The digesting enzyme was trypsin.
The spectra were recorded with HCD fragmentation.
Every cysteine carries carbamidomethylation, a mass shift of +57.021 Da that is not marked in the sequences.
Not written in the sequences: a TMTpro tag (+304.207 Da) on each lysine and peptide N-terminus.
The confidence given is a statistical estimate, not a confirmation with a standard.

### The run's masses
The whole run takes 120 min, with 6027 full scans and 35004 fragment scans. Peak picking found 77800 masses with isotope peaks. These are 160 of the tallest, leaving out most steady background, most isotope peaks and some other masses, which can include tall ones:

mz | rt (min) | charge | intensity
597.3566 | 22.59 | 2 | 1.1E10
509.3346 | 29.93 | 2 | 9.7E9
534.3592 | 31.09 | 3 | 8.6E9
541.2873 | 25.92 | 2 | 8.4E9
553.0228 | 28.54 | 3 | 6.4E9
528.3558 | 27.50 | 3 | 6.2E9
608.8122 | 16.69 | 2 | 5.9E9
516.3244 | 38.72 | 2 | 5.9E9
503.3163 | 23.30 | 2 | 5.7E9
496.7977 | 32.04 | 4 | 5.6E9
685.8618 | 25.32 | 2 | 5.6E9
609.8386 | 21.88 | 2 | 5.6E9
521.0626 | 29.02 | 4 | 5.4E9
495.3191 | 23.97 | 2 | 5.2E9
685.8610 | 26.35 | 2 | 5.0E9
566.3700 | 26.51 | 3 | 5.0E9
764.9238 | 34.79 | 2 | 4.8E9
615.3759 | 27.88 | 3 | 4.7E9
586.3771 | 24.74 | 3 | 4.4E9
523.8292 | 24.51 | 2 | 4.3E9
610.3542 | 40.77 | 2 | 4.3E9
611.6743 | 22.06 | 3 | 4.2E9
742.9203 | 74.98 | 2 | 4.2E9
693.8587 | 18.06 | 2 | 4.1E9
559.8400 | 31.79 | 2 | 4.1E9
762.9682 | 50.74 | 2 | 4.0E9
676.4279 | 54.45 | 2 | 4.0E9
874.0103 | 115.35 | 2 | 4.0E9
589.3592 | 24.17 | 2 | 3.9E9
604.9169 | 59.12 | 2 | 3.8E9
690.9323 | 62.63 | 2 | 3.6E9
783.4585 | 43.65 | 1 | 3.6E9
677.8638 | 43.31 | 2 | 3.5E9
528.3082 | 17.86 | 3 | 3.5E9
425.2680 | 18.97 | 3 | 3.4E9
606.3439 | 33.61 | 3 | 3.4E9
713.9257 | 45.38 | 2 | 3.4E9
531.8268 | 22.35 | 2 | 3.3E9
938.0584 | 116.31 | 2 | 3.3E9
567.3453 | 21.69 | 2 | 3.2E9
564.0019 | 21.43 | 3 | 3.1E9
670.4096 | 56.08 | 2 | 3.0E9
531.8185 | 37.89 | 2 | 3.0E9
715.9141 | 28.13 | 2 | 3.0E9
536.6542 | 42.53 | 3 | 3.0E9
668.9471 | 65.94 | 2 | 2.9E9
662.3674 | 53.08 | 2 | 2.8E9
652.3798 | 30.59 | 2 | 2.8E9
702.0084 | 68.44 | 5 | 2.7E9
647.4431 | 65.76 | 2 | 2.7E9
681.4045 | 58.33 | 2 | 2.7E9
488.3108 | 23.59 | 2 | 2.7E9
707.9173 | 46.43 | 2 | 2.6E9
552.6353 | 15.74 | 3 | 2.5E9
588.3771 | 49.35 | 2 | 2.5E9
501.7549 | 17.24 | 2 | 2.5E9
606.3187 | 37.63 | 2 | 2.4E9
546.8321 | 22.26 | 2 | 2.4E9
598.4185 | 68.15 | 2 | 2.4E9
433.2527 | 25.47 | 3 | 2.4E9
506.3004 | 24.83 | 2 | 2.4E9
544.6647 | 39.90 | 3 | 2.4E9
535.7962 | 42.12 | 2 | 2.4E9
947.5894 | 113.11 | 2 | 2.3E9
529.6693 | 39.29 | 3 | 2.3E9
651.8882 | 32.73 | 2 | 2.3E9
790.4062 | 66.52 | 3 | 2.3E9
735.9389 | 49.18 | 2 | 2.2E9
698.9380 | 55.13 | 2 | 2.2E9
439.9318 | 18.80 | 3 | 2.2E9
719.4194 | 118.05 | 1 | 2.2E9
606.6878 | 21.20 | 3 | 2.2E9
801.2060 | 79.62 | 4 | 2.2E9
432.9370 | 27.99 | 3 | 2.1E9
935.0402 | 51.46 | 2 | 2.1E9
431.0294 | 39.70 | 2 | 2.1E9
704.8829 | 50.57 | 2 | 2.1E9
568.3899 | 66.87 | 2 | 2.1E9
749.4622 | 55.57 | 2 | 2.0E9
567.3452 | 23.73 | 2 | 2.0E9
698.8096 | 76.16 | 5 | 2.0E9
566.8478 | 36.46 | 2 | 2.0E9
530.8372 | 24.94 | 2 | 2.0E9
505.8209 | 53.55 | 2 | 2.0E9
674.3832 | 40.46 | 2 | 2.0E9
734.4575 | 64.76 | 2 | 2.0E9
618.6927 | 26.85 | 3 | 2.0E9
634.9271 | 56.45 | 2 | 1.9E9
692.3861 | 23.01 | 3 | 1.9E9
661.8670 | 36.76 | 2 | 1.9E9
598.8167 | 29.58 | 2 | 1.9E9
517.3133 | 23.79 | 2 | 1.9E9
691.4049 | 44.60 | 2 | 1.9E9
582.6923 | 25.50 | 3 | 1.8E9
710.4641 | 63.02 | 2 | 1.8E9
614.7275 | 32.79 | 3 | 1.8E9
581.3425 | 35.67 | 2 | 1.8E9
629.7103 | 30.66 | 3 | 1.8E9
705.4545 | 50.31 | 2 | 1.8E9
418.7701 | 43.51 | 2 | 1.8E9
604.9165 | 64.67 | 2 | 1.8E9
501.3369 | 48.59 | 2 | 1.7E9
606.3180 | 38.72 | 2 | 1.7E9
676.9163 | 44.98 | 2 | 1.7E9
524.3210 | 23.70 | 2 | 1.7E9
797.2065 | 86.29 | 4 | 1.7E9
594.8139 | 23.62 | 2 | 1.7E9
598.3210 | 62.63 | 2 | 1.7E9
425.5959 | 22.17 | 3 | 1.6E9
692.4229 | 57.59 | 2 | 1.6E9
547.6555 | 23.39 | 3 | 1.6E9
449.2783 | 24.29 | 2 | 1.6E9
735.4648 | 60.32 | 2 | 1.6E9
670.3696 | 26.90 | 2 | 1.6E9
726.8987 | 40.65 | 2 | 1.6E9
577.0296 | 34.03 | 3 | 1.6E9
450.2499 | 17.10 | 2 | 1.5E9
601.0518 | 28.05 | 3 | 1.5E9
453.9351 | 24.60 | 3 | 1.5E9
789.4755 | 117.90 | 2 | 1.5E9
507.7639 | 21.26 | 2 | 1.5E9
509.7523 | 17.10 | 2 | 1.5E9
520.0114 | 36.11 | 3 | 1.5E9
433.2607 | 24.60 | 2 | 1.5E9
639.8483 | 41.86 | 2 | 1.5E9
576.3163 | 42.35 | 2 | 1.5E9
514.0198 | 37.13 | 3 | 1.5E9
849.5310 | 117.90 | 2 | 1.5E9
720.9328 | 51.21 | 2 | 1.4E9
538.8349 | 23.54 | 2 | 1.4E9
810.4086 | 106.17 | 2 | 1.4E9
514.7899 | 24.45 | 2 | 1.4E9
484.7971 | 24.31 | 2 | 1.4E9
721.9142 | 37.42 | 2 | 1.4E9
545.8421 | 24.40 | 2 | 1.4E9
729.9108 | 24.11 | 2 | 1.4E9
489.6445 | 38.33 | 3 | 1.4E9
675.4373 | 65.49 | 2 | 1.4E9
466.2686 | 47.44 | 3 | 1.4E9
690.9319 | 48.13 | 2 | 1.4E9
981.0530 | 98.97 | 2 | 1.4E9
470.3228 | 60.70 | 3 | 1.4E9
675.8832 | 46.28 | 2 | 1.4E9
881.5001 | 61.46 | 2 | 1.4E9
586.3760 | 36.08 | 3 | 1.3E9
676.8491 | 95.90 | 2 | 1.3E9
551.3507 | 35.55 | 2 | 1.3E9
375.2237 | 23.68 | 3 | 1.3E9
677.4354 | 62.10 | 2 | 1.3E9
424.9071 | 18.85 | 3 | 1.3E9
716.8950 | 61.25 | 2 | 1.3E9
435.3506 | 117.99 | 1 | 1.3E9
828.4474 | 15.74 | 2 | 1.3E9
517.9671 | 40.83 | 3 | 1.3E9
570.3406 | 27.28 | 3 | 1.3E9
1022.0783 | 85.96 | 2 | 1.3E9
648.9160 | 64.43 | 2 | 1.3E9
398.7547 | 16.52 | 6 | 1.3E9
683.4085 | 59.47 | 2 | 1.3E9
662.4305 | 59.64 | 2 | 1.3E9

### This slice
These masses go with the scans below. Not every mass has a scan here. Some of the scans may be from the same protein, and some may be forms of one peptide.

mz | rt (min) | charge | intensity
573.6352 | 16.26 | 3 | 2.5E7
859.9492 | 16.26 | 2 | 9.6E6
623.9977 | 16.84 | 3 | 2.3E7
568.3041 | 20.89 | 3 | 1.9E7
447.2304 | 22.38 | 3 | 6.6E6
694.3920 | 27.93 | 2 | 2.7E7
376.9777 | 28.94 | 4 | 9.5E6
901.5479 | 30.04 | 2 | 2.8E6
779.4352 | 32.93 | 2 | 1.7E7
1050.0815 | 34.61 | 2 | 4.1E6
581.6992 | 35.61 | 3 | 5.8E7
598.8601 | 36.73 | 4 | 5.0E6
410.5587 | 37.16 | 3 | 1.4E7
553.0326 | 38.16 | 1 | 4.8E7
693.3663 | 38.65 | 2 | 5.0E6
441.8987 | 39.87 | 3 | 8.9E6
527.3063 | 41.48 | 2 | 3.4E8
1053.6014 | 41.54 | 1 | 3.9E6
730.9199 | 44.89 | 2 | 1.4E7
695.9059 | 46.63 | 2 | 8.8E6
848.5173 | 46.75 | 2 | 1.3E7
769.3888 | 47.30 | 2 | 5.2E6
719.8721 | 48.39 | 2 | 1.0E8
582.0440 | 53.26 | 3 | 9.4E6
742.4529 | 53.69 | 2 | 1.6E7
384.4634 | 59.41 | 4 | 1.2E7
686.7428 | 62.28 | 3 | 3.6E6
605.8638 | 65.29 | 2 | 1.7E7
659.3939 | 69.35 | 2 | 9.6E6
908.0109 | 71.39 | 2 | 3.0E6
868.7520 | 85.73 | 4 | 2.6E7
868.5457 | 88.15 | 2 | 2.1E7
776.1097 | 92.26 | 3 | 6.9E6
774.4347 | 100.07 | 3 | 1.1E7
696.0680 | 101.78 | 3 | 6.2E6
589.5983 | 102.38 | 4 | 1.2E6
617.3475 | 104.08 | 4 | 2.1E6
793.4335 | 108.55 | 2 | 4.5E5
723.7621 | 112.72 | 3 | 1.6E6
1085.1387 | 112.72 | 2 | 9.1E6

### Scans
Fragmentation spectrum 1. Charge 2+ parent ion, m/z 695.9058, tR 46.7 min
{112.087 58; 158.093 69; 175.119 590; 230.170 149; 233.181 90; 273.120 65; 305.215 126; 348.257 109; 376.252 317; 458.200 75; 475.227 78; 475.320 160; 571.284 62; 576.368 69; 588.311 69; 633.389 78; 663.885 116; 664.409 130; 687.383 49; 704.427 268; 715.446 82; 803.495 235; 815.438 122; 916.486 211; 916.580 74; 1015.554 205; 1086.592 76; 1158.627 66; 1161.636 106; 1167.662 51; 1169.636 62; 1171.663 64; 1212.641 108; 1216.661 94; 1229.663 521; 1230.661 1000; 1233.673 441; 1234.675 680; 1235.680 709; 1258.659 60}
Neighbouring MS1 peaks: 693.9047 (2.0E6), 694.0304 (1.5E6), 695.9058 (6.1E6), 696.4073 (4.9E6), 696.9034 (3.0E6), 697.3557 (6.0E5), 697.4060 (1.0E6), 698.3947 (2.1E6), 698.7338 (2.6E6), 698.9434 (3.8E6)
Rank 1: AVTGAVLGQDR
Estimated probability: 99%
Other contenders: none
From: Spermatogenesis-associated protein 20 (SPATA20, Q8TB22)
Assignments:
112.087 → immonium R-NH3
158.093 → y1-NH3
175.119 → y1
273.120 → y2-NH3
305.215 → tag ion
348.257 → a1
376.252 → b1
458.200 → y4-NH3
475.227 → y4
475.320 → b2
571.284 → y5-NH3
576.368 → b3
588.311 → y5
633.389 → b4
687.383 → y6
704.427 → b5
803.495 → b6
815.438 → y8
916.486 → y9
916.580 → b7
1015.554 → y10

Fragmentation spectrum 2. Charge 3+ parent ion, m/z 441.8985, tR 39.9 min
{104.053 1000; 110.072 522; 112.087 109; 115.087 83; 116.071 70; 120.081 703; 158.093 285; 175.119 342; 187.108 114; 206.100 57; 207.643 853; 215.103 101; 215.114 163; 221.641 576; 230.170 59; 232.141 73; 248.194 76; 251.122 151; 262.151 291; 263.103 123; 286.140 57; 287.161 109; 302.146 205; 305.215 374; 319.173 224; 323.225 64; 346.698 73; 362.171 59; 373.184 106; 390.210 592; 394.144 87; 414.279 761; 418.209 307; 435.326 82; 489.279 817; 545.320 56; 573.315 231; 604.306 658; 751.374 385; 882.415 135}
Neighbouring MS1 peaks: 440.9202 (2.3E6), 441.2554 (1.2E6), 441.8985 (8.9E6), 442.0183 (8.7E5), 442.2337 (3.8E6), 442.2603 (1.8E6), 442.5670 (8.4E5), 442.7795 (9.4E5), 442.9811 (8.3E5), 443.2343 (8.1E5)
Rank 1: HMFDVASGR
Estimated probability: 99%
Other contenders: none
From: Spermatogenesis-associated protein 20 (SPATA20, Q8TB22)
Assignments:
104.053 → immonium M
110.072 → immonium H
112.087 → immonium R-NH3
120.081 → immonium F
158.093 → y1-NH3
175.119 → y1
187.108 → int. DV-CO
215.103 → int. DV
215.114 → y2-NH3
221.641 → b1^2
232.141 → y2
263.103 → int. FD
286.140 → int. DVA
287.161 → b2^2
302.146 → y3-NH3
305.215 → tag ion
319.173 → y3
362.171 → int. FDV
373.184 → y4-NH3
390.210 → y4
394.144 → int. MFD
414.279 → a1
418.209 → b4^2
489.279 → y5
545.320 → a2
573.315 → b2
604.306 → y6
751.374 → y7
882.415 → y8

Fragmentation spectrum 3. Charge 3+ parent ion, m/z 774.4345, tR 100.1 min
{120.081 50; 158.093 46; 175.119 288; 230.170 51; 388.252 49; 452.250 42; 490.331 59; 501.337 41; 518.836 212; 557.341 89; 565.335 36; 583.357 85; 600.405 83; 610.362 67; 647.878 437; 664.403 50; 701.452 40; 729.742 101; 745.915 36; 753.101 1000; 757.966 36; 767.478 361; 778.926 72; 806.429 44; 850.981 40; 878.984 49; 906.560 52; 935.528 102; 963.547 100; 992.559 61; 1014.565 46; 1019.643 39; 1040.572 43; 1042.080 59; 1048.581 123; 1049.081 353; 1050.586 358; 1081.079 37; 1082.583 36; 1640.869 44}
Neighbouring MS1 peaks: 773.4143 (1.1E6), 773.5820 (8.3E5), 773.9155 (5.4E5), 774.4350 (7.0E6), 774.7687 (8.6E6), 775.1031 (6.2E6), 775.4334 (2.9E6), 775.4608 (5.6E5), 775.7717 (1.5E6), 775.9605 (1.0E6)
Rank 1: M(ox)LVTFDEELRPLPVSVR
Estimated probability: 99%
Other contenders: none
From: 26S proteasome non-ATPase regulatory subunit 2 (PSMD2, Q13200)
Assignments:
120.081 → immonium F
158.093 → y1-NH3
175.119 → y1
452.250 → b1
501.337 → b2-CH4SO
518.836 → y9^2
557.341 → y5
565.335 → b2
583.357 → y10^2
600.405 → b3-CH4SO
647.878 → y11^2
664.403 → b3
701.452 → b4-CH4SO
753.101 → p-CH4SO^3
767.478 → y7
778.926 → y13^2
878.984 → y15^2
906.560 → y8-NH3
935.528 → y16^2
963.547 → b6-CH4SO
1019.643 → y9-NH3
1640.869 → y14-NH3

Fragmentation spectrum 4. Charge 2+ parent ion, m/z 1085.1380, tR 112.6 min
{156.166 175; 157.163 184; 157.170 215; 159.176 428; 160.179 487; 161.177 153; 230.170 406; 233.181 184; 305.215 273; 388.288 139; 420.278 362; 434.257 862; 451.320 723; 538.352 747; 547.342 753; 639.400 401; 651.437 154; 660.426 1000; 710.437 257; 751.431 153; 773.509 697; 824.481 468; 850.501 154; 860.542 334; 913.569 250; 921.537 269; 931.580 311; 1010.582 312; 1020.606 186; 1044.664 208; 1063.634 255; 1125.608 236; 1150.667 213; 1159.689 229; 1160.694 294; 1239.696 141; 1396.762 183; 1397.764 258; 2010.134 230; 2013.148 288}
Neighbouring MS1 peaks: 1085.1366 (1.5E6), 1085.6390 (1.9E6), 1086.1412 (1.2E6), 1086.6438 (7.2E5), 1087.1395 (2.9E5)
Rank 1: ELLLSAIDSVNATSK
Estimated probability: 99%
Other contenders: none
From: 28S rRNA (cytosine(4447)-C(5))-methyltransferase (NOP2, P46087)
Assignments:
305.215 → tag ion
434.257 → b1
451.320 → y1
538.352 → y2
547.342 → b2
639.400 → y3
660.426 → b3
710.437 → y4
773.509 → b4
824.481 → y5
860.542 → b5
913.569 → b6-H2O
931.580 → b6
1010.582 → y7
1044.664 → b7
1125.608 → y8
1159.689 → b8
1160.694 → b8+i
1396.762 → y11
1397.764 → y11+i

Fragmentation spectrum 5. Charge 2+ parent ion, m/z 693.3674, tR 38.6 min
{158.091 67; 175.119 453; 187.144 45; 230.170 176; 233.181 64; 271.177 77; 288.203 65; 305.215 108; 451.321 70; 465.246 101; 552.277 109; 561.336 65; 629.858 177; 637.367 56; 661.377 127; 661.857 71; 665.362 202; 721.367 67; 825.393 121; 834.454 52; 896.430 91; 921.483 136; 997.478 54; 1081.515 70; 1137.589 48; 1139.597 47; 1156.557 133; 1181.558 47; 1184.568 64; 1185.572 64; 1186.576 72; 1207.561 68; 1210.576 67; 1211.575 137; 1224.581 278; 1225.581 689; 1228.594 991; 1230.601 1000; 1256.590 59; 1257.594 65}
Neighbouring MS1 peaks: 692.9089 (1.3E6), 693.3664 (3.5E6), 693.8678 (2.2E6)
Rank 1: CSICATTLR
Estimated probability: 99%
Other contenders: none
From: [F-actin]-monooxygenase MICAL2 (MICAL2, O94851)
Assignments:
158.091 → y1-NH3
175.119 → y1
271.177 → y2-NH3
288.203 → y2
305.215 → tag ion
465.246 → b1
552.277 → b2
561.336 → y5
637.367 → a3
665.362 → b3
721.367 → y6
825.393 → b4
834.454 → y7
896.430 → b5
921.483 → y8
997.478 → b6

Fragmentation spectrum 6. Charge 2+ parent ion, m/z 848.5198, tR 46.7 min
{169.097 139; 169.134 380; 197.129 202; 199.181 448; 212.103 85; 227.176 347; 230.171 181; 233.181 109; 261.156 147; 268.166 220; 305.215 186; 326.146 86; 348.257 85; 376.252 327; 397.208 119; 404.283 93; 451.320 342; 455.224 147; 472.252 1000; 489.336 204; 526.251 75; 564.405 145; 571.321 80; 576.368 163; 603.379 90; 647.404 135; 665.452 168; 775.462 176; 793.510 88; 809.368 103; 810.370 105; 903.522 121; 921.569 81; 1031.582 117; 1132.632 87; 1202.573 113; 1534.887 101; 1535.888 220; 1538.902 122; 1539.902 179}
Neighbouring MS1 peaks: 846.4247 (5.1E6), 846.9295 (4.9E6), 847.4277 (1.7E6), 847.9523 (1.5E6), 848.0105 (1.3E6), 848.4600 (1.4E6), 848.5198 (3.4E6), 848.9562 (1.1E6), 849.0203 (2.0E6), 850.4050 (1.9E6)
Rank 1: ALSAQQQTLK
Estimated probability: 99%
Other contenders: none
From: Spermatogenesis-associated protein 20 (SPATA20, Q8TB22)
Assignments:
305.215 → tag ion
348.257 → a1
376.252 → b1
451.320 → y1
489.336 → b2
564.405 → y2
576.368 → b3
647.404 → b4
665.452 → y3
775.462 → b5
793.510 → y4
903.522 → b6
921.569 → y5
1031.582 → b7
1132.632 → b8

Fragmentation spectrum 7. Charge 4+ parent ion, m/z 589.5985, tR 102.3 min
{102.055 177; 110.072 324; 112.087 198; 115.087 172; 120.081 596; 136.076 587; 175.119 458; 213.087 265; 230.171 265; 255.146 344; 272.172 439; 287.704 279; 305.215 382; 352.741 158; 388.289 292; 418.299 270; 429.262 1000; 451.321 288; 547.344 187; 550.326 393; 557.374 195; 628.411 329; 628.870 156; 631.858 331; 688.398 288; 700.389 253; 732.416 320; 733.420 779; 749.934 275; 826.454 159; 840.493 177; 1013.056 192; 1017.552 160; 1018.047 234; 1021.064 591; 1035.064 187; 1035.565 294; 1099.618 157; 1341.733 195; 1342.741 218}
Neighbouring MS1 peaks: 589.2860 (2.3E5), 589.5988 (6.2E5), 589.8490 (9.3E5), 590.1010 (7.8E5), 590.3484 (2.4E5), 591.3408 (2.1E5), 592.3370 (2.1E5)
Rank 1: LRAPDLEYLFEKPR
Estimated probability: 99%
Other contenders: none
From: Succinate dehydrogenase assembly factor 2, mitochondrial (SDHAF2, Q9NX18)
Assignments:
102.055 → immonium E
112.087 → immonium R-NH3
120.081 → immonium F
136.076 → immonium Y
175.119 → y1
213.087 → int. PD
255.146 → y2-NH3
272.172 → y2
287.704 → b2^2
305.215 → tag ion
352.741 → y3^2
418.299 → b1
429.262 → b5^2
547.344 → y6^2
550.326 → b7^2
557.374 → b2-NH3
628.411 → b3-NH3
628.870 → y7^2
631.858 → b8^2
688.398 → b9^2
749.934 → y9^2
826.454 → b11^2
840.493 → b5-NH3

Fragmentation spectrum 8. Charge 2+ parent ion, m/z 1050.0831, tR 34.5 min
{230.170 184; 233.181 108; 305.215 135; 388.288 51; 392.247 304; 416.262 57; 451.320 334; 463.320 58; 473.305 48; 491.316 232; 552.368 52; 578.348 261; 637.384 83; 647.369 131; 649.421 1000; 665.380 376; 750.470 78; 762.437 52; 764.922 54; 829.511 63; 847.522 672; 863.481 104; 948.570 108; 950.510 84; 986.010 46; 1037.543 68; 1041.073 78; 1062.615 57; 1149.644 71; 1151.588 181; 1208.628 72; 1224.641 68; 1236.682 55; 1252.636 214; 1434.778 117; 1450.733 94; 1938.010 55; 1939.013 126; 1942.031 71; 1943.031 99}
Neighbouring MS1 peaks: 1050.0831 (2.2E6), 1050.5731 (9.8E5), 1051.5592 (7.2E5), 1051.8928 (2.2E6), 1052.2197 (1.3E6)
Rank 1: SVSSPTSSNTPTPTK
Estimated probability: 99%
Other contenders: none
From: Cytospin-B (SPECC1, Q5M775)
Assignments:
305.215 → tag ion
392.247 → b1
451.320 → y1
463.320 → a2
473.305 → b2-H2O
491.316 → b2
552.368 → y2
578.348 → b3
637.384 → a4
647.369 → b4-H2O
649.421 → y3
665.380 → b4
750.470 → y4
762.437 → b5
829.511 → y5-H2O
847.522 → y5
863.481 → b6
948.570 → y6
950.510 → b7
1037.543 → b8
1041.073 → p-H2O^2
1062.615 → y7
1149.644 → y8
1151.588 → b9
1224.641 → a10
1236.682 → y9
1252.636 → b10
1434.778 → y11
1450.733 → b12

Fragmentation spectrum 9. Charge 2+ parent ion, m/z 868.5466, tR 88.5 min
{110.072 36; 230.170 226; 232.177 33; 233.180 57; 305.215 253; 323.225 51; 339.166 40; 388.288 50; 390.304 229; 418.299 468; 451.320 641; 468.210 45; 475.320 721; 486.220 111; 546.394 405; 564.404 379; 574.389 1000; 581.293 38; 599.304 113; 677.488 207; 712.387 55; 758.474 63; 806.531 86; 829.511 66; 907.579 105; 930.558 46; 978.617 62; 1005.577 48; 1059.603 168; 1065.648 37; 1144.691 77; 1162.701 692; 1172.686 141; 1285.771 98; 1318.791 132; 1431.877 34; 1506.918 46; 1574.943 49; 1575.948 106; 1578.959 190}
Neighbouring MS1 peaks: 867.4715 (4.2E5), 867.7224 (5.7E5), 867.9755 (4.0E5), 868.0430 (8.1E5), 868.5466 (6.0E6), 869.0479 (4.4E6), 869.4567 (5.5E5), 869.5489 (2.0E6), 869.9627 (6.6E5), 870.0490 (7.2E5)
Rank 1: IGVPSATEIIK
Estimated probability: 99%
Other contenders: none
From: Nucleolar RNA helicase 2 (DDX21, Q9NR30)
Assignments:
305.215 → tag ion
390.304 → a1
418.299 → b1
451.320 → y1
475.320 → b2
486.220 → int. PSATE
546.394 → a3
564.404 → y2
574.389 → b3
599.304 → int. PSATEI
677.488 → y3
758.474 → b5
806.531 → y4
829.511 → b6
907.579 → y5
930.558 → b7
978.617 → y6
1059.603 → b8
1065.648 → y7
1144.691 → y8-H2O
1162.701 → y8
1172.686 → b9
1285.771 → b10
1318.791 → y10

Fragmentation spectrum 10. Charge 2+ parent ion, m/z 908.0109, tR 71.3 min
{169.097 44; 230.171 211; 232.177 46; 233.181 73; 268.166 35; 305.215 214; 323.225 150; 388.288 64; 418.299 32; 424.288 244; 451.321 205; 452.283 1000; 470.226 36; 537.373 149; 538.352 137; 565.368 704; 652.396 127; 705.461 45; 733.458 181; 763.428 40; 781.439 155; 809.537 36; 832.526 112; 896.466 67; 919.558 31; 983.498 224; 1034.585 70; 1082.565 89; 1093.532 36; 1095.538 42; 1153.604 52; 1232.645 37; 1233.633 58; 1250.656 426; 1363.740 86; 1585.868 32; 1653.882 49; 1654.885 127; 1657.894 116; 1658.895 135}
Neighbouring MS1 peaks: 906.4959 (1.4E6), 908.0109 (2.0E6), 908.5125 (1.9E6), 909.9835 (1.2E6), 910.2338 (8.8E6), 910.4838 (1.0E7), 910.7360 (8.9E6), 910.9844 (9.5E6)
Rank 1: FLPAVSDENSK
Estimated probability: 99%
Other contenders: none
From: 28S rRNA (cytosine(4447)-C(5))-methyltransferase (NOP2, P46087)
Assignments:
169.097 → int. PA
268.166 → int. PAV
305.215 → tag ion
424.288 → a1
451.321 → y1
452.283 → b1
470.226 → int. PAVSD
537.373 → a2
538.352 → y2
565.368 → b2
652.396 → y3
705.461 → a4
733.458 → b4
763.428 → y4-H2O
781.439 → y4
832.526 → b5
896.466 → y5
919.558 → b6
983.498 → y6
1034.585 → b7
1082.565 → y7
1153.604 → y8
1232.645 → y9-H2O
1233.633 → y9-NH3
1250.656 → y9
1363.740 → y10

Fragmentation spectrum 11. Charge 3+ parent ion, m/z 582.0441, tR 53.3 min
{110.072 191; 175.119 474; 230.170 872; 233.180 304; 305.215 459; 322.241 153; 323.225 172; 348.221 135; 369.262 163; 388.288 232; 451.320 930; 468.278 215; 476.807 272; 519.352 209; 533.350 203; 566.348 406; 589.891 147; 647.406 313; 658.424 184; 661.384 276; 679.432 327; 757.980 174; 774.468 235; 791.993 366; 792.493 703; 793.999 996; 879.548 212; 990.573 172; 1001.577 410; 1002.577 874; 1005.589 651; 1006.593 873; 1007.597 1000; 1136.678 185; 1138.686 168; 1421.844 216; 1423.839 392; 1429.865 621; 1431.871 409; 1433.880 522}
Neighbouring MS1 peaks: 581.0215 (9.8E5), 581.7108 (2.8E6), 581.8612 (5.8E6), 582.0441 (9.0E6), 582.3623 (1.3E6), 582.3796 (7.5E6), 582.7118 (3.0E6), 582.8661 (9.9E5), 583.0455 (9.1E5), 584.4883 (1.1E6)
Rank 1: KQSLLDK
Estimated probability: 99%
Other contenders: none
From: [F-actin]-monooxygenase MICAL2 (MICAL2, O94851) (or a close relative)
Assignments:
305.215 → tag ion
369.262 → b1^2
451.320 → y1
476.807 → b3^2
533.350 → b4^2
566.348 → y2
589.891 → b5^2
647.406 → b6^2
679.432 → y3
879.548 → y5
990.573 → y6-NH3
1007.597 → y6

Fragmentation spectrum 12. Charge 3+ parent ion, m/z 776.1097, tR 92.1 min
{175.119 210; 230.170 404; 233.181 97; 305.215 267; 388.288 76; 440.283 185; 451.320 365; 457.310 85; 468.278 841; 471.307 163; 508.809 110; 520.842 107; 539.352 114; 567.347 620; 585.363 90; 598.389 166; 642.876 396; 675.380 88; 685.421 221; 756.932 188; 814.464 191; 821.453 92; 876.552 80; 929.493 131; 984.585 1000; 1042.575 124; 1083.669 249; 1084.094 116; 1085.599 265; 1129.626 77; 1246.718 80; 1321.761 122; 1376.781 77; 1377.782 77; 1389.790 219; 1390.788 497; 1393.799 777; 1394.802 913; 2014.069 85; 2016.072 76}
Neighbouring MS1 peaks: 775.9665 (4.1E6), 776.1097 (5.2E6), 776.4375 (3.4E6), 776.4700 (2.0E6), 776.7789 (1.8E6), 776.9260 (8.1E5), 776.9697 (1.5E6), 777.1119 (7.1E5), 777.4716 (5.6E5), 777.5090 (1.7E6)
Rank 1: KGFVEDLDESFK
Estimated probability: 99%
Other contenders: none
From: Protein disulfide-isomerase TMX3 (TMX3, Q96JJ7)
Assignments:
305.215 → tag ion
451.320 → y1
471.307 → b3^2
520.842 → b4^2
585.363 → b5^2
598.389 → y2
642.876 → b6^2
685.421 → y3
756.932 → b8^2
814.464 → y4
821.453 → b9^2
929.493 → y5
1042.575 → y6

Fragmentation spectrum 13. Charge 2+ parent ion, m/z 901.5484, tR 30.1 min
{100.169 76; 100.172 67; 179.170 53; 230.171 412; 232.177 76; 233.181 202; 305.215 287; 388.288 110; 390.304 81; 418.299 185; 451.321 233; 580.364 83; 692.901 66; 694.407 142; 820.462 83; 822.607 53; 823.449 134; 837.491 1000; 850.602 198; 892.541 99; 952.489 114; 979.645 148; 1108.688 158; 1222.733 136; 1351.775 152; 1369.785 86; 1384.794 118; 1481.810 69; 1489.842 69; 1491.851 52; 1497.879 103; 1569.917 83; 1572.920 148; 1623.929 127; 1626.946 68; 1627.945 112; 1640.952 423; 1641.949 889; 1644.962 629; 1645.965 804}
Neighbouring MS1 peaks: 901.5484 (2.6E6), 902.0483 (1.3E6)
Rank 1: LKEENEK
Estimated probability: 65%
Other contenders: IKEENEK, probability 35%
From: Cytospin-B (SPECC1, Q5M775) (or a close relative)
Assignments, assuming the first:
305.215 → tag ion
390.304 → a1
418.299 → b1
451.321 → y1
580.364 → y2
692.901 → y6^2
694.407 → y3
822.607 → a2
823.449 → y4
850.602 → b2
892.541 → p-H2O^2
952.489 → y5
979.645 → b3
1108.688 → b4
1222.733 → b5
1351.775 → b6
1384.794 → y6

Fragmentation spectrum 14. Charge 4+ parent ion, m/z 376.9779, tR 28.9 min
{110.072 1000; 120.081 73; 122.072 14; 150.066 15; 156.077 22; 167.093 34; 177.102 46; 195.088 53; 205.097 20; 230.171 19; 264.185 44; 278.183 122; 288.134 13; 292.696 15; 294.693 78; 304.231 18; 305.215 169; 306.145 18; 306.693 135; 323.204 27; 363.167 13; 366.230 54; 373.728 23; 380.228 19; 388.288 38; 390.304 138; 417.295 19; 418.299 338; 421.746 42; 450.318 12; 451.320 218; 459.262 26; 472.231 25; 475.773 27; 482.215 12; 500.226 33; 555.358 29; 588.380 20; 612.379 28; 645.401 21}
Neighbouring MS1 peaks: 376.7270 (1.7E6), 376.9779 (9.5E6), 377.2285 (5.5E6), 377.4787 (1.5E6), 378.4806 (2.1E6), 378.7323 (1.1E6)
Rank 1: LHGFTGHK
Estimated probability: 99%
Other contenders: none
From: Spermatogenesis-associated protein 20 (SPATA20, Q8TB22)
Assignments:
110.072 → immonium H
120.081 → immonium F
167.093 → int. HG-CO
177.102 → int. GF-CO
195.088 → int. HG
205.097 → int. GF
278.183 → b2^2
288.134 → int. GFT-H2O
294.693 → y2^2
305.215 → tag ion
306.145 → int. GFT
306.693 → b3^2
323.204 → y3^2
363.167 → int. GFTG
373.728 → y4^2
380.228 → b4^2
390.304 → a1
418.299 → b1
421.746 → b5-H2O^2
451.320 → y1
459.262 → b6^2
475.773 → y6^2
555.358 → b2
588.380 → y2
612.379 → b3
645.401 → y3

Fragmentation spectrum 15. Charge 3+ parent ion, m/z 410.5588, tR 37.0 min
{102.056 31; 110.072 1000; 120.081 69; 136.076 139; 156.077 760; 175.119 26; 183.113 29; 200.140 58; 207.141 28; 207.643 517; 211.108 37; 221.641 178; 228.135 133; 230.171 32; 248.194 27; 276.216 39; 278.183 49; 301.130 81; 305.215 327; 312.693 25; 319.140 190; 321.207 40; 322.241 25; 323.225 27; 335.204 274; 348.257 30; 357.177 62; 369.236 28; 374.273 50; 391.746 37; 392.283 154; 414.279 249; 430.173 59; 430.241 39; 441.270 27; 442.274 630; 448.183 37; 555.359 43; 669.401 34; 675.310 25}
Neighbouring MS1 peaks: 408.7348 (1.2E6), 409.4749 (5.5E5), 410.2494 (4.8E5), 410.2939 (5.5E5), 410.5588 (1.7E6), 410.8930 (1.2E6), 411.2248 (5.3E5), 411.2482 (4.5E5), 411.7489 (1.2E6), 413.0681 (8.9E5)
Rank 1: HLNLEYH
Estimated probability: 98%
Other contenders: none
From: Isocitrate dehydrogenase [NAD] subunit beta, mitochondrial (IDH3B, O43837)
Assignments:
102.056 → immonium E
110.072 → immonium H
136.076 → immonium Y
156.077 → y1
200.140 → int. LN-CO
221.641 → b1^2
228.135 → int. LN
278.183 → b2^2
301.130 → y2-H2O
305.215 → tag ion
319.140 → y2
335.204 → b3^2
357.177 → int. NLE
391.746 → b4^2
414.279 → a1
430.173 → y3-H2O
442.274 → b1
448.183 → y3
555.359 → b2
669.401 → b3
675.310 → y5

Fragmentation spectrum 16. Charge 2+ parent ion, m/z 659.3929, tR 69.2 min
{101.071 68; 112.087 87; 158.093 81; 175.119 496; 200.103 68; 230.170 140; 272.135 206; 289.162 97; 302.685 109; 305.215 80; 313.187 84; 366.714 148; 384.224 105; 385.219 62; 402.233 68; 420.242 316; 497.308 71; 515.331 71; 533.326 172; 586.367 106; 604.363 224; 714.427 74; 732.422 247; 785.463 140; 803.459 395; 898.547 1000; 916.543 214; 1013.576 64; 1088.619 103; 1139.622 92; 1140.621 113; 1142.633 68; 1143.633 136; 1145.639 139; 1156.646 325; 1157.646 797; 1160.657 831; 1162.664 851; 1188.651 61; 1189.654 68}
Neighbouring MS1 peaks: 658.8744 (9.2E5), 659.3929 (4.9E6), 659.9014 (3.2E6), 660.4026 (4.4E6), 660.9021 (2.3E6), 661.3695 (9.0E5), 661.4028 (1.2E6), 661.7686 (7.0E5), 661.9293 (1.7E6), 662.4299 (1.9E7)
Rank 1: DLAQALINR
Estimated probability: 99%
Other contenders: none
From: 28S rRNA (cytosine(4447)-C(5))-methyltransferase (NOP2, P46087)
Assignments:
101.071 → immonium Q
112.087 → immonium R-NH3
158.093 → y1-NH3
175.119 → y1
200.103 → int. AQ
272.135 → y2-NH3
289.162 → y2
305.215 → tag ion
313.187 → int. LAQ
384.224 → int. LAQA
385.219 → y3-NH3
420.242 → b1
515.331 → y4
533.326 → b2
586.367 → y5
604.363 → b3
714.427 → y6
732.422 → b4
785.463 → y7
803.459 → b5
898.547 → y8
916.543 → b6

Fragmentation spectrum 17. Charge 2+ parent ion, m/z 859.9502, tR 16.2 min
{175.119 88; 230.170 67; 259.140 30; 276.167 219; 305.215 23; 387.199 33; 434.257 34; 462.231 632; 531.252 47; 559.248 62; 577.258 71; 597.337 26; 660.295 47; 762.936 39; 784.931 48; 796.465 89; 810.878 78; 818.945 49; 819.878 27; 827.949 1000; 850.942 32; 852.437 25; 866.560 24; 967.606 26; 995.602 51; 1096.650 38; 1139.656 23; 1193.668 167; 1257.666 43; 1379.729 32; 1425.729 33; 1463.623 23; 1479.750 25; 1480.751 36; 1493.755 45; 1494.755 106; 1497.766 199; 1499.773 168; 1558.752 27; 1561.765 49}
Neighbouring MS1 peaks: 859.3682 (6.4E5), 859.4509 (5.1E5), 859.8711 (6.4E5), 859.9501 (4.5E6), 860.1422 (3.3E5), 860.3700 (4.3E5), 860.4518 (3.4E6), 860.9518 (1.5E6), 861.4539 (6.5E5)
Rank 1: EKEM(ox)N(deam)GETR
Estimated probability: 99%
Other contenders: none
From: Nucleolar RNA helicase 2 (DDX21, Q9NR30)
Assignments:
175.119 → y1
259.140 → y2-NH3
276.167 → y2
305.215 → tag ion
387.199 → y3-H2O
434.257 → b1
462.231 → y4
559.248 → y5-H2O
577.258 → y5
660.295 → y6-CH4SO
827.949 → p-CH4SO^2
850.942 → p-H2O^2
866.560 → b2
967.606 → a3
995.602 → b3
1193.668 → b5-CH4SO
1257.666 → b5
1379.729 → b7-CH4SO
1425.729 → b7-H2O

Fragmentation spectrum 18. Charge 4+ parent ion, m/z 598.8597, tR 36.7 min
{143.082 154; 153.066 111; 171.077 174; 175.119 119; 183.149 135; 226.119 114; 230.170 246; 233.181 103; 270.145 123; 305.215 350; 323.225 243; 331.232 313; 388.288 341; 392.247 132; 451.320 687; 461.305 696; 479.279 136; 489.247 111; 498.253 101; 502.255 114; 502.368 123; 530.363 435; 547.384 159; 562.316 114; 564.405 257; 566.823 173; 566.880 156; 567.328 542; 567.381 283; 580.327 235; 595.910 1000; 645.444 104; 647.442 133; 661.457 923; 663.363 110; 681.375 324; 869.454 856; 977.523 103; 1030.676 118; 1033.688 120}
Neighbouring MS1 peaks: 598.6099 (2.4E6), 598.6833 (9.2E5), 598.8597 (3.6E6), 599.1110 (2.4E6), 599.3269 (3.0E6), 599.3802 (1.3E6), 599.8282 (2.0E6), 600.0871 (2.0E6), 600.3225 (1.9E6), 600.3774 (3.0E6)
Rank 1: SSTTSM(ox)TSVPKPLK
Estimated probability: 90%
Other contenders: none
From: 26S proteasome non-ATPase regulatory subunit 2 (PSMD2, Q13200)
Assignments:
305.215 → tag ion
331.232 → y3^2
392.247 → b1
451.320 → y1
479.279 → b2
502.368 → int. PK-CO
530.363 → int. PK
547.384 → y4^2
562.316 → b3-H2O
564.405 → y2
580.327 → b3
595.910 → y5^2
645.444 → y6^2
661.457 → y3
663.363 → b4-H2O
681.375 → b4

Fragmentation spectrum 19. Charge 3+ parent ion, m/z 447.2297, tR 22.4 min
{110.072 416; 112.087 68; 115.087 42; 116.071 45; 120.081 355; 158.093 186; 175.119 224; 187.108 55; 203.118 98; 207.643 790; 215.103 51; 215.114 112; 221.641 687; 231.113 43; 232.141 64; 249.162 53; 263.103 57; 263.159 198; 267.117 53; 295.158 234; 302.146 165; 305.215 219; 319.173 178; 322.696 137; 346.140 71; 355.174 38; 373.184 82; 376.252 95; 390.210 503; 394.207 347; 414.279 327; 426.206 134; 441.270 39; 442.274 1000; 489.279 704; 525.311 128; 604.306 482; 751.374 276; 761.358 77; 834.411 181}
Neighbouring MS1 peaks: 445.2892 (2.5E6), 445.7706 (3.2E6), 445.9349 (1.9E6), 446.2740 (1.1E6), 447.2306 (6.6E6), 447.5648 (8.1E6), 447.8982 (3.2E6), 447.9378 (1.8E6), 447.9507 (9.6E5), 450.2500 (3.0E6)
Compared with scan 2, this peptide measures about 15.99 Da heavier. Recurring here: scan 2's b1^2, y1, y2, y3, y4, y5, y6 and y7. Moved by the same mass, divided by the ion's charge: that scan's b2^2 to 295.158, b4^2 to 426.206.
Rank 1: HM(ox)FDVASGR
Estimated probability: 99%
Other contenders: none
From: Spermatogenesis-associated protein 20 (SPATA20, Q8TB22)
Assignments:
110.072 → immonium H
112.087 → immonium R-NH3
120.081 → immonium F
158.093 → y1-NH3
175.119 → y1
187.108 → int. DV-CO
215.103 → int. DV
215.114 → y2-NH3
221.641 → b1^2
232.141 → y2
263.103 → int. FD
295.158 → b2^2
302.146 → y3-NH3
305.215 → tag ion
319.173 → y3
373.184 → y4-NH3
390.210 → y4
414.279 → a1
426.206 → b4^2
442.274 → b1
489.279 → y5
525.311 → b2-CH4SO
604.306 → y6
751.374 → y7
834.411 → y8-CH4SO

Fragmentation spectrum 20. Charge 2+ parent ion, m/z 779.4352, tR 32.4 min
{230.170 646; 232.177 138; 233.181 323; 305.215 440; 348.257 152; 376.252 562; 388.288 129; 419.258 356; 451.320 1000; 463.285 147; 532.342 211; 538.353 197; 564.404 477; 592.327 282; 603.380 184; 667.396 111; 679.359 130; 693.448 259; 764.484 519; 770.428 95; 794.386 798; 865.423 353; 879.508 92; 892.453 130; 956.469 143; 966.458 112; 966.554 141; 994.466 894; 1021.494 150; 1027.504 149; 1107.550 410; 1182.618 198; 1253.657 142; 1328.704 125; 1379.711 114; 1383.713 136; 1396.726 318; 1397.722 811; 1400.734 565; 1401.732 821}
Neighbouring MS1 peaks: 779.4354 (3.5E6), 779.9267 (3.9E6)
Rank 1: ASESDAEIK
Estimated probability: 99%
Other contenders: none
From: Cytospin-B (SPECC1, Q5M775)
Assignments:
305.215 → tag ion
348.257 → a1
376.252 → b1
451.320 → y1
463.285 → b2
564.404 → y2
592.327 → b3
679.359 → b4
693.448 → y3
764.484 → y4
770.428 → p-H2O^2
794.386 → b5
865.423 → b6
879.508 → y5
994.466 → b7
1107.550 → b8
1182.618 → y8
Further peaks fit a co-eluting peptide: NLACEESK [z=2] - b2 532.342, y2 538.353, b3 603.380, y3 667.396, b5 892.453, y5 956.469, b6 1021.494, y6 1027.504

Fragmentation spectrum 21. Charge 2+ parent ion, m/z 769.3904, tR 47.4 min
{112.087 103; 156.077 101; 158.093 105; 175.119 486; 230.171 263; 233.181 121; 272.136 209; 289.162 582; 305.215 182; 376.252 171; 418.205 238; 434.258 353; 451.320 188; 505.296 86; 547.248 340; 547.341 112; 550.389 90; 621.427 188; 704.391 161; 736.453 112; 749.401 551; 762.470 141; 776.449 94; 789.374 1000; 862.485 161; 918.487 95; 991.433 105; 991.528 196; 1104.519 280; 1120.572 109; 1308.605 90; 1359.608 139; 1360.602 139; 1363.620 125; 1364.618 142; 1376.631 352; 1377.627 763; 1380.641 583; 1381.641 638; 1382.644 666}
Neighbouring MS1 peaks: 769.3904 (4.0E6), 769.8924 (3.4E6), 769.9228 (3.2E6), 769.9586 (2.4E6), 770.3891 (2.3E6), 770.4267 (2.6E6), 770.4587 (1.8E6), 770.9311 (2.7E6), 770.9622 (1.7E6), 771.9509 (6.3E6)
Rank 1: ELSDLEEENR
Estimated probability: 99%
Other contenders: none
From: Cytospin-B (SPECC1, Q5M775)
Assignments:
112.087 → immonium R-NH3
158.093 → y1-NH3
175.119 → y1
272.136 → y2-NH3
289.162 → y2
305.215 → tag ion
418.205 → y3
434.258 → b1
547.248 → y4
547.341 → b2
749.401 → b4
789.374 → y6
862.485 → b5
991.433 → y8
991.528 → b6
1104.519 → y9
1120.572 → b7

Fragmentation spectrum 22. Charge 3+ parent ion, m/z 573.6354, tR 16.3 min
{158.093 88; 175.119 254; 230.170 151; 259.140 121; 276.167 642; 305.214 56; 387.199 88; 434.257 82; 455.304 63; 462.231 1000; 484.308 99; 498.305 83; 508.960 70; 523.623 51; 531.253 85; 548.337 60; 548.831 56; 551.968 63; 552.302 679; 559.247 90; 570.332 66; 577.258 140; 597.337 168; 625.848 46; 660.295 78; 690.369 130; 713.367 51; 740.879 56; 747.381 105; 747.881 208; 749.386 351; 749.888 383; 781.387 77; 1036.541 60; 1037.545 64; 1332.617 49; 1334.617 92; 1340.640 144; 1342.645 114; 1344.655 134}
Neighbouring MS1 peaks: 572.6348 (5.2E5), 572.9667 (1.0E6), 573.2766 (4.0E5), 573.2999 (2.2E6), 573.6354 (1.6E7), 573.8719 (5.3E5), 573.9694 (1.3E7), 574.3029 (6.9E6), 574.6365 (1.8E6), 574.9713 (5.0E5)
The same neutral mass as scan 17, at another charge and at about the same time. Shared peaks include that scan's b1, y1, y2, y4 and y5.
Rank 1: EKEM(ox)N(deam)GETR
Estimated probability: 99%
Other contenders: none
From: Nucleolar RNA helicase 2 (DDX21, Q9NR30)
Assignments:
158.093 → y1-NH3
175.119 → y1
259.140 → y2-NH3
276.167 → y2
305.214 → tag ion
387.199 → y3-H2O
434.257 → b1
462.231 → y4
498.305 → b3^2
552.302 → p-CH4SO^3
559.247 → y5-H2O
577.258 → y5
660.295 → y6-CH4SO
713.367 → b7-H2O^2

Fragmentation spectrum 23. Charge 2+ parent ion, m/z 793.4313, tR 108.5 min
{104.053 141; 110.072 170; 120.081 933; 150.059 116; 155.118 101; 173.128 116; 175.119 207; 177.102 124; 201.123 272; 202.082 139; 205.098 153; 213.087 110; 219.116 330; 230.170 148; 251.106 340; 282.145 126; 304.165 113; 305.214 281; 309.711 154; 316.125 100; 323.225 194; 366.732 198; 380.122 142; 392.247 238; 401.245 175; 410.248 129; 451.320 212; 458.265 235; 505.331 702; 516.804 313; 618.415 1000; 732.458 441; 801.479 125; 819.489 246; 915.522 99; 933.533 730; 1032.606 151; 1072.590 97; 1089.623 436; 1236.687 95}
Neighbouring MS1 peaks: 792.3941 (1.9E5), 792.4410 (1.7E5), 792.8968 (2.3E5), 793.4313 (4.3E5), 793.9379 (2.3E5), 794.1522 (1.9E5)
Rank 1: SLINSNVGFVTM
Estimated probability: 99%
Other contenders: none
From: Nucleolar RNA helicase 2 (DDX21, Q9NR30)
Assignments:
104.053 → immonium M
120.081 → immonium F
150.059 → y1
173.128 → int. VT-CO
177.102 → int. GF-CO
201.123 → int. VT
202.082 → int. NS
205.098 → int. GF
251.106 → y2
304.165 → int. VGF
305.214 → tag ion
316.125 → int. NSN
392.247 → b1
505.331 → b2
618.415 → b3
732.458 → b4
801.479 → b5-H2O
819.489 → b5
915.522 → b6-H2O
933.533 → b6
1032.606 → b7
1072.590 → b8-NH3
1089.623 → b8
1236.687 → b9

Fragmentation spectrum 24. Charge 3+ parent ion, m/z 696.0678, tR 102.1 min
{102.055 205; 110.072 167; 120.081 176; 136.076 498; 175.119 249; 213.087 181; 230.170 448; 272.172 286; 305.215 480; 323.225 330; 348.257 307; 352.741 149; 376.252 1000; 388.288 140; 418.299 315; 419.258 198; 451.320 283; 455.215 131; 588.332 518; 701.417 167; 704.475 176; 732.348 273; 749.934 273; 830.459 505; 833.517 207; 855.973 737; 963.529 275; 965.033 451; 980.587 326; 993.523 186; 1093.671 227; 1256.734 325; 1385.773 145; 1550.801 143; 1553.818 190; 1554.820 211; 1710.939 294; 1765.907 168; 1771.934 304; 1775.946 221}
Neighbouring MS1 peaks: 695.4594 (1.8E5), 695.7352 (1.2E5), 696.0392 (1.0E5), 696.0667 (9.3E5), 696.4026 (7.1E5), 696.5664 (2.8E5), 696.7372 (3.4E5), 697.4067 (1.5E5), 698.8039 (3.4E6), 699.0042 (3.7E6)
Against scan 7, the neutral mass is about 269.18 Da lighter. Shared peaks include scan 7's y1, y2, y3^2 and y9^2.
Rank 1: APDLEYLFEKPR
Estimated probability: 99%
Other contenders: none
From: Succinate dehydrogenase assembly factor 2, mitochondrial (SDHAF2, Q9NX18)
Assignments:
102.055 → immonium E
120.081 → immonium F
136.076 → immonium Y
175.119 → y1
213.087 → int. PD
272.172 → y2
305.215 → tag ion
348.257 → a1
352.741 → y3^2
376.252 → b1
455.215 → int. PDLE
588.332 → b3
701.417 → b4
704.475 → y3
749.934 → y9^2
830.459 → b5
833.517 → y4
855.973 → y11^2
980.587 → y5
993.523 → b6
1093.671 → y6
1256.734 → y7
1385.773 → y8
1710.939 → y11

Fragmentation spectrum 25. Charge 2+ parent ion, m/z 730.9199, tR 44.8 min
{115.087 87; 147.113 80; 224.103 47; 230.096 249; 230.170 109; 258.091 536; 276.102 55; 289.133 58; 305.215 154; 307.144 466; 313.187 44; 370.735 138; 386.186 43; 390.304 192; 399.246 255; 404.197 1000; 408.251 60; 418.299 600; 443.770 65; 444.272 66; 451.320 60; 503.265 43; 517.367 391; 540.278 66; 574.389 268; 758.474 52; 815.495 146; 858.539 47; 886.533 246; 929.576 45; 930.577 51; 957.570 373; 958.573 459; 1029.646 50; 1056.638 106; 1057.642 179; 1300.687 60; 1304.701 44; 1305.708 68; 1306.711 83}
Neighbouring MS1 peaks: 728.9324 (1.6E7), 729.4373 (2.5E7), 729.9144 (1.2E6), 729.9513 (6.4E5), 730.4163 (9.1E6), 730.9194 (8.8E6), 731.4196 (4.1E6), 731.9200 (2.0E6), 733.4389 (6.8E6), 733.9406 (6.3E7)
Rank 1: LASSDTMK
Estimated probability: 90%
Other contenders: none
From: BCL-6 corepressor-like protein 1 (BCORL1, Q5H9F3)
Assignments:
305.215 → tag ion
390.304 → a1
418.299 → b1
451.320 → y1

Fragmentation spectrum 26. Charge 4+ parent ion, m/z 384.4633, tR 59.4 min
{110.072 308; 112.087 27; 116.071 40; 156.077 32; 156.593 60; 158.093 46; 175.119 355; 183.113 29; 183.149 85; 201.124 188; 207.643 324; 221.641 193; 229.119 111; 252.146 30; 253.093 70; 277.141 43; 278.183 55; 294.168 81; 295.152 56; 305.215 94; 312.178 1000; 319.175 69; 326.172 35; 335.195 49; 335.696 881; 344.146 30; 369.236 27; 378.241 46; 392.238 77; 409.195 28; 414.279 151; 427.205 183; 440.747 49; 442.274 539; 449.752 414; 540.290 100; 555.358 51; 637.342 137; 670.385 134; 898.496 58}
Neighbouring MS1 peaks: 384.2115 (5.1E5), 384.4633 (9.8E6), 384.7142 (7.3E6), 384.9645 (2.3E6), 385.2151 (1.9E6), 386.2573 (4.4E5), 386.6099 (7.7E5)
Rank 1: HLDLDPLDHR
Estimated probability: 99%
Other contenders: none
From: [F-actin]-monooxygenase MICAL2 (MICAL2, O94851)
Assignments:
110.072 → immonium H
112.087 → immonium R-NH3
156.593 → y2^2
158.093 → y1-NH3
175.119 → y1
201.124 → int. LD-CO
221.641 → b1^2
229.119 → int. LD
253.093 → int. DH
278.183 → b2^2
294.168 → y2-H2O
295.152 → y2-NH3
305.215 → tag ion
312.178 → y2
319.175 → y5^2
326.172 → int. LDP
335.696 → b3^2
344.146 → int. DLD
392.238 → b4^2
409.195 → y3-H2O
414.279 → a1
427.205 → y3
440.747 → b5-H2O^2
442.274 → b1
449.752 → b5^2
540.290 → y4
555.358 → b2
637.342 → y5
670.385 → b3
898.496 → b5

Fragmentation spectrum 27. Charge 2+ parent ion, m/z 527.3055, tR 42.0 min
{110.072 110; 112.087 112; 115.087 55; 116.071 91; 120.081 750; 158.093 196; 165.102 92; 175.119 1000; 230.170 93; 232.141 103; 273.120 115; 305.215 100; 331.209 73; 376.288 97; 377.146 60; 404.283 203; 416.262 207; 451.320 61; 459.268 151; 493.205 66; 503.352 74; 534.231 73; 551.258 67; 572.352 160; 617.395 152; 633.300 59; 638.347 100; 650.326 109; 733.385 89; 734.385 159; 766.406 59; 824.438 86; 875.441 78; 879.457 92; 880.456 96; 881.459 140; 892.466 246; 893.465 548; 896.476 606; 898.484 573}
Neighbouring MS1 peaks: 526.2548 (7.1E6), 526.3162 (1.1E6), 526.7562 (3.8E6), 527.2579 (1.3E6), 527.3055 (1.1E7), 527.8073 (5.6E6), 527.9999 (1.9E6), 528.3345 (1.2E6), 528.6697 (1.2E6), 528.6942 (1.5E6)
Rank 1: VVGGFDR
Estimated probability: 98%
Other contenders: none
From: 28S rRNA (cytosine(4447)-C(5))-methyltransferase (NOP2, P46087)
Assignments:
112.087 → immonium R-NH3
120.081 → immonium F
158.093 → y1-NH3
175.119 → y1
273.120 → y2-NH3
305.215 → tag ion
376.288 → a1
377.146 → int. GGFD
404.283 → b1
503.352 → b2
534.231 → y5-NH3
551.258 → y5
617.395 → b4
633.300 → y6-NH3
650.326 → y6

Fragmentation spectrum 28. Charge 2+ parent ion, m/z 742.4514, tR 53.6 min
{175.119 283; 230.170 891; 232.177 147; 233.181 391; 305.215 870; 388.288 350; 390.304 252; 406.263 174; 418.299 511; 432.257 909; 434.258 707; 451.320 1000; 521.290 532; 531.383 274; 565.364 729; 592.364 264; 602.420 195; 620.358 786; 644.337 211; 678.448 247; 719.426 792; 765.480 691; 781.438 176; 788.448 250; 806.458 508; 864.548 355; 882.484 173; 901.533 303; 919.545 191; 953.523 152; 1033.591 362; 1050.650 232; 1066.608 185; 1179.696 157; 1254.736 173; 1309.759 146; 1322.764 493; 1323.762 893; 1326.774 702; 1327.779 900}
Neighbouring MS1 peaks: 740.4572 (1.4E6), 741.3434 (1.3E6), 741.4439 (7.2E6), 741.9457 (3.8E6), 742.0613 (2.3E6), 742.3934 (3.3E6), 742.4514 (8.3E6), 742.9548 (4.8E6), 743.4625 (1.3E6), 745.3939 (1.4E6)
Rank 1: ESVVSINK
Estimated probability: 99%
Other contenders: none
From: Tyrosine-protein kinase JAK1 (JAK1, P23458)
Assignments:
305.215 → tag ion
406.263 → a1
434.258 → b1
451.320 → y1
521.290 → b2
565.364 → y2
592.364 → a3
620.358 → b3
678.448 → y3
719.426 → b4
765.480 → y4
788.448 → b5-H2O
806.458 → b5
864.548 → y5
901.533 → b6-H2O
919.545 → b6
1033.591 → b7
1050.650 → y7

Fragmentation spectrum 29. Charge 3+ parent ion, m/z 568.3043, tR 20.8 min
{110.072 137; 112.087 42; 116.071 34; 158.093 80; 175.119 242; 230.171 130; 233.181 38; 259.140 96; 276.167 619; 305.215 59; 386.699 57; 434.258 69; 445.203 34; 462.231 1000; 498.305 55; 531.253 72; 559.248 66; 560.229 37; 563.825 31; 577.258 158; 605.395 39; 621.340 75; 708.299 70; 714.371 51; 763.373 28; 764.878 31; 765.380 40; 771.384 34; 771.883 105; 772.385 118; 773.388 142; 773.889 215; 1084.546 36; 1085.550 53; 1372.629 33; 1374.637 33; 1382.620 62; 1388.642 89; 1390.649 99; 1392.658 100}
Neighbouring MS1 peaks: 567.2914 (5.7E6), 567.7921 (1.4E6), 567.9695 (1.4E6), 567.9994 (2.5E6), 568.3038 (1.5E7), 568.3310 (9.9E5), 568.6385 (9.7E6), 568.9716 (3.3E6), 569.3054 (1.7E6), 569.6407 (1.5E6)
Compared with scan 22, this peptide measures about 15.99 Da lighter. Shared peaks include that scan's b1, b3^2, y1, y2, y4 and y5.
Rank 1: EKEMN(deam)GETR
Estimated probability: 99%
Other contenders: none
From: Nucleolar RNA helicase 2 (DDX21, Q9NR30)
Assignments:
112.087 → immonium R-NH3
158.093 → y1-NH3
175.119 → y1
259.140 → y2-NH3
276.167 → y2
305.215 → tag ion
434.258 → b1
445.203 → y4-NH3
462.231 → y4
498.305 → b3^2
559.248 → y5-H2O
560.229 → y5-NH3
563.825 → b4^2
577.258 → y5
621.340 → b5^2
708.299 → y6
714.371 → b7^2

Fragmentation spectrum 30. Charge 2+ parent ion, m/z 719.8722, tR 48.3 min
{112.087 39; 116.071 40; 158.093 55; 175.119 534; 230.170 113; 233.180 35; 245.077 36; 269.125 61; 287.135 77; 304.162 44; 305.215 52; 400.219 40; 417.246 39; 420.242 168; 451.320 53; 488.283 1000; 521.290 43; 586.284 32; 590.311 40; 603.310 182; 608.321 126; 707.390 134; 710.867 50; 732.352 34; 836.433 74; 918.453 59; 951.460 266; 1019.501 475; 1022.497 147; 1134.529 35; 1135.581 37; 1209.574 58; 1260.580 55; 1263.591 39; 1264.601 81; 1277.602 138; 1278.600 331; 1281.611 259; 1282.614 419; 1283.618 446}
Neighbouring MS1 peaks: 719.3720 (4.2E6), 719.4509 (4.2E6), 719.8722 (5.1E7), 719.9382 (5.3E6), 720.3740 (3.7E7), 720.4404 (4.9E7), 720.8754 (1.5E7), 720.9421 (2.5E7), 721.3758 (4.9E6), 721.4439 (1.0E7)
Rank 1: DTSVEDALER
Estimated probability: 99%
Other contenders: none
From: Large ribosomal subunit protein uL24m (MRPL24, Q96A35)
Assignments:
112.087 → immonium R-NH3
158.093 → y1-NH3
175.119 → y1
245.077 → int. ED
287.135 → y2-NH3
304.162 → y2
305.215 → tag ion
400.219 → y3-NH3
417.246 → y3
420.242 → b1
488.283 → y4
521.290 → b2
586.284 → y5-NH3
590.311 → b3-H2O
603.310 → y5
608.321 → b3
707.390 → b4
710.867 → p-H2O^2
732.352 → y6
836.433 → b5
918.453 → y8
951.460 → b6
1019.501 → y9
1022.497 → b7
1135.581 → b8

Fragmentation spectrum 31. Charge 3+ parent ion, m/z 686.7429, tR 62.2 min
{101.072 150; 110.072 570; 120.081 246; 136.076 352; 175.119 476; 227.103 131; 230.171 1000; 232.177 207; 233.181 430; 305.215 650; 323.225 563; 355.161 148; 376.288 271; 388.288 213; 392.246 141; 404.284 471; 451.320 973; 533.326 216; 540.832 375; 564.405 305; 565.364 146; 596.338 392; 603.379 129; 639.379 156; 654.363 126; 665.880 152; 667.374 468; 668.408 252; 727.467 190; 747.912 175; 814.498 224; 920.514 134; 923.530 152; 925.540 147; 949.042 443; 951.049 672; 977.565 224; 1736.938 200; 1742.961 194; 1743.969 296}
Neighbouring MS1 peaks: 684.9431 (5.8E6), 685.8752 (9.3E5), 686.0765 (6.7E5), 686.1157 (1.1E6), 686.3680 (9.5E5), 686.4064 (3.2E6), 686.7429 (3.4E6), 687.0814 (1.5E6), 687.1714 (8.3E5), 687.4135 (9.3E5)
Rank 1: VEKDYSYLK isolated at M+1
Estimated probability: 99%
Other contenders: none
From: Cytospin-B (SPECC1, Q5M775)
Assignments:
136.076 → immonium Y
305.215 → tag ion
376.288 → a1
404.284 → b1
451.320 → y1
533.326 → b2
540.832 → b4^2
564.405 → y2
665.880 → b6^2
727.467 → y3
814.498 → y4
977.565 → y5

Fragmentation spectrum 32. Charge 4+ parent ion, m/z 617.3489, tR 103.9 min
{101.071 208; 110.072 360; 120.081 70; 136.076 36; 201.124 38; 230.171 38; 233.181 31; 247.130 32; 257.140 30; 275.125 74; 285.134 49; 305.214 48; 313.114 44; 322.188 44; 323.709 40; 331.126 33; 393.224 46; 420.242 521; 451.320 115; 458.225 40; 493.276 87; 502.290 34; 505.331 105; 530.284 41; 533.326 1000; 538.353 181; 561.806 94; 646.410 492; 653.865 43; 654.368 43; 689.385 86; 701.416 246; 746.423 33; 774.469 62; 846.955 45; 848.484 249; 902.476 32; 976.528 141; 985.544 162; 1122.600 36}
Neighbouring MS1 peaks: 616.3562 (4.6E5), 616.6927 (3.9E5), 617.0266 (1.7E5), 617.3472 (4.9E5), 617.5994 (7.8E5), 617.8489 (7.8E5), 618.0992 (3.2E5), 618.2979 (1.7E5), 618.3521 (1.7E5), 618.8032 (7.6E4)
Rank 1: DLIQSDIAALHHFYSK
Estimated probability: 99%
Other contenders: none
From: N-lysine methyltransferase SMYD2 (SMYD2, Q9NRG4)
Assignments:
101.071 → immonium Q
110.072 → immonium H
120.081 → immonium F
136.076 → immonium Y
247.130 → int. HH-CO
257.140 → int. HF-CO
275.125 → int. HH
285.134 → int. HF
305.214 → tag ion
313.114 → int. QSD-H2O
322.188 → int. ALH
331.126 → int. QSD
393.224 → int. AALH
420.242 → b1
451.320 → y1
493.276 → y5^2
505.331 → a2
533.326 → b2
538.353 → y2
561.806 → y6^2
646.410 → b3
653.865 → y8^2
654.368 → y8^2+i
689.385 → y9^2
701.416 → y3
774.469 → b4
846.955 → y12^2
848.484 → y4
902.476 → y13-NH3^2
976.528 → b6
985.544 → y5
1122.600 → y6

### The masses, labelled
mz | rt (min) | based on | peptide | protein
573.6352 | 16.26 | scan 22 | EKEM(ox)N(deam)GETR | DDX21
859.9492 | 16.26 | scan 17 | EKEM(ox)N(deam)GETR | DDX21
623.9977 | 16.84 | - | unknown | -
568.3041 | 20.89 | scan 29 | EKEMN(deam)GETR | DDX21
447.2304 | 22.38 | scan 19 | HM(ox)FDVASGR | SPATA20
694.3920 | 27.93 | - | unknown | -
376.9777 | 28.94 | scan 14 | LHGFTGHK | SPATA20
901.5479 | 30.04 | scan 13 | LKEENEK (I or L uncertain) | SPECC1 (or a close relative)
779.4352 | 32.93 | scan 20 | ASESDAEIK | SPECC1
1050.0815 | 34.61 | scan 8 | SVSSPTSSNTPTPTK | SPECC1
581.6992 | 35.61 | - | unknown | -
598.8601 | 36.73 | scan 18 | SSTTSM(ox)TSVPKPLK | PSMD2
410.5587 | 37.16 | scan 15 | HLNLEYH | IDH3B
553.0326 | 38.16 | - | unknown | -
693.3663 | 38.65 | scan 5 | CSICATTLR | MICAL2
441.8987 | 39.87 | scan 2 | HMFDVASGR | SPATA20
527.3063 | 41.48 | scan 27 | VVGGFDR | NOP2
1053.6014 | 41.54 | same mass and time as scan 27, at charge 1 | VVGGFDR | NOP2
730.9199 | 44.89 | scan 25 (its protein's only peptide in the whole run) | LASSDTMK | BCORL1 (rests on one peptide)
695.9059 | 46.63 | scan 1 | AVTGAVLGQDR | SPATA20
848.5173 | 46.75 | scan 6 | ALSAQQQTLK | SPATA20
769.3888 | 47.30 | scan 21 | ELSDLEEENR | SPECC1
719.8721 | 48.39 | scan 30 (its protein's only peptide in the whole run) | DTSVEDALER | MRPL24 (rests on one peptide)
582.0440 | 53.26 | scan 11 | KQSLLDK | MICAL2 (or a close relative)
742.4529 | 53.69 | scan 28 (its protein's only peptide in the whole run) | ESVVSINK | JAK1 (rests on one peptide)
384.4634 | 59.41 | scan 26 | HLDLDPLDHR | MICAL2
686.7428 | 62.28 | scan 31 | VEKDYSYLK isolated at M+1 | SPECC1
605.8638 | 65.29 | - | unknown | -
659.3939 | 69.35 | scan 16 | DLAQALINR | NOP2
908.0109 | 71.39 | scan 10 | FLPAVSDENSK | NOP2
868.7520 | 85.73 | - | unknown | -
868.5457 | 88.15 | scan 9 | IGVPSATEIIK | DDX21
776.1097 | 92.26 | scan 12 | KGFVEDLDESFK | TMX3
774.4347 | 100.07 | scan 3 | M(ox)LVTFDEELRPLPVSVR | PSMD2
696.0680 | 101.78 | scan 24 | APDLEYLFEKPR | SDHAF2
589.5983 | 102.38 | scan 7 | LRAPDLEYLFEKPR | SDHAF2
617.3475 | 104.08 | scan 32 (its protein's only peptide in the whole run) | DLIQSDIAALHHFYSK | SMYD2 (rests on one peptide)
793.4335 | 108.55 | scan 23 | SLINSNVGFVTM | DDX21
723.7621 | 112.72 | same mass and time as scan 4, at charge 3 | ELLLSAIDSVNATSK | NOP2
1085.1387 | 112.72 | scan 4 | ELLLSAIDSVNATSK | NOP2

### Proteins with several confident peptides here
- Scans 1, 2, 6, 14 and 19: 4 peptides of Spermatogenesis-associated protein 20 (SPATA20, Q8TB22). These scans cover residues 517-527, 542-550, 656-663 and 693-702 of its 786 residues.
- Scans 3 and 18: 2 peptides of 26S proteasome non-ATPase regulatory subunit 2 (PSMD2, Q13200). These scans cover residues 84-97 and 829-845 of its 908 residues.
- Scans 4, 10, 16 and 27: 4 peptides of 28S rRNA (cytosine(4447)-C(5))-methyltransferase (NOP2, P46087). These scans cover residues 31-41, 323-331, 450-456 and 493-507 of its 812 residues.
- Scans 5, 11 and 26: 3 peptides of [F-actin]-monooxygenase MICAL2 (MICAL2, O94851). These scans cover residues 38-47, 305-311 and 1029-1037 of its 1957 residues. 1 of the peptides could also come from a close relative.
- Scans 7 and 24: 2 peptides of Succinate dehydrogenase assembly factor 2, mitochondrial (SDHAF2, Q9NX18). These scans cover residues 153-166 of its 166 residues.
- Scans 8, 13, 20, 21 and 31: 5 peptides of Cytospin-B (SPECC1, Q5M775). These scans cover residues 131-145, 239-248, 512-518, 622-630 and 651-659 of its 1068 residues. 1 of the peptides could also come from a close relative.
- Scans 9, 17, 22, 23 and 29: 3 peptides of Nucleolar RNA helicase 2 (DDX21, Q9NR30). These scans cover residues 136-144, 563-573 and 628-639 of its 783 residues.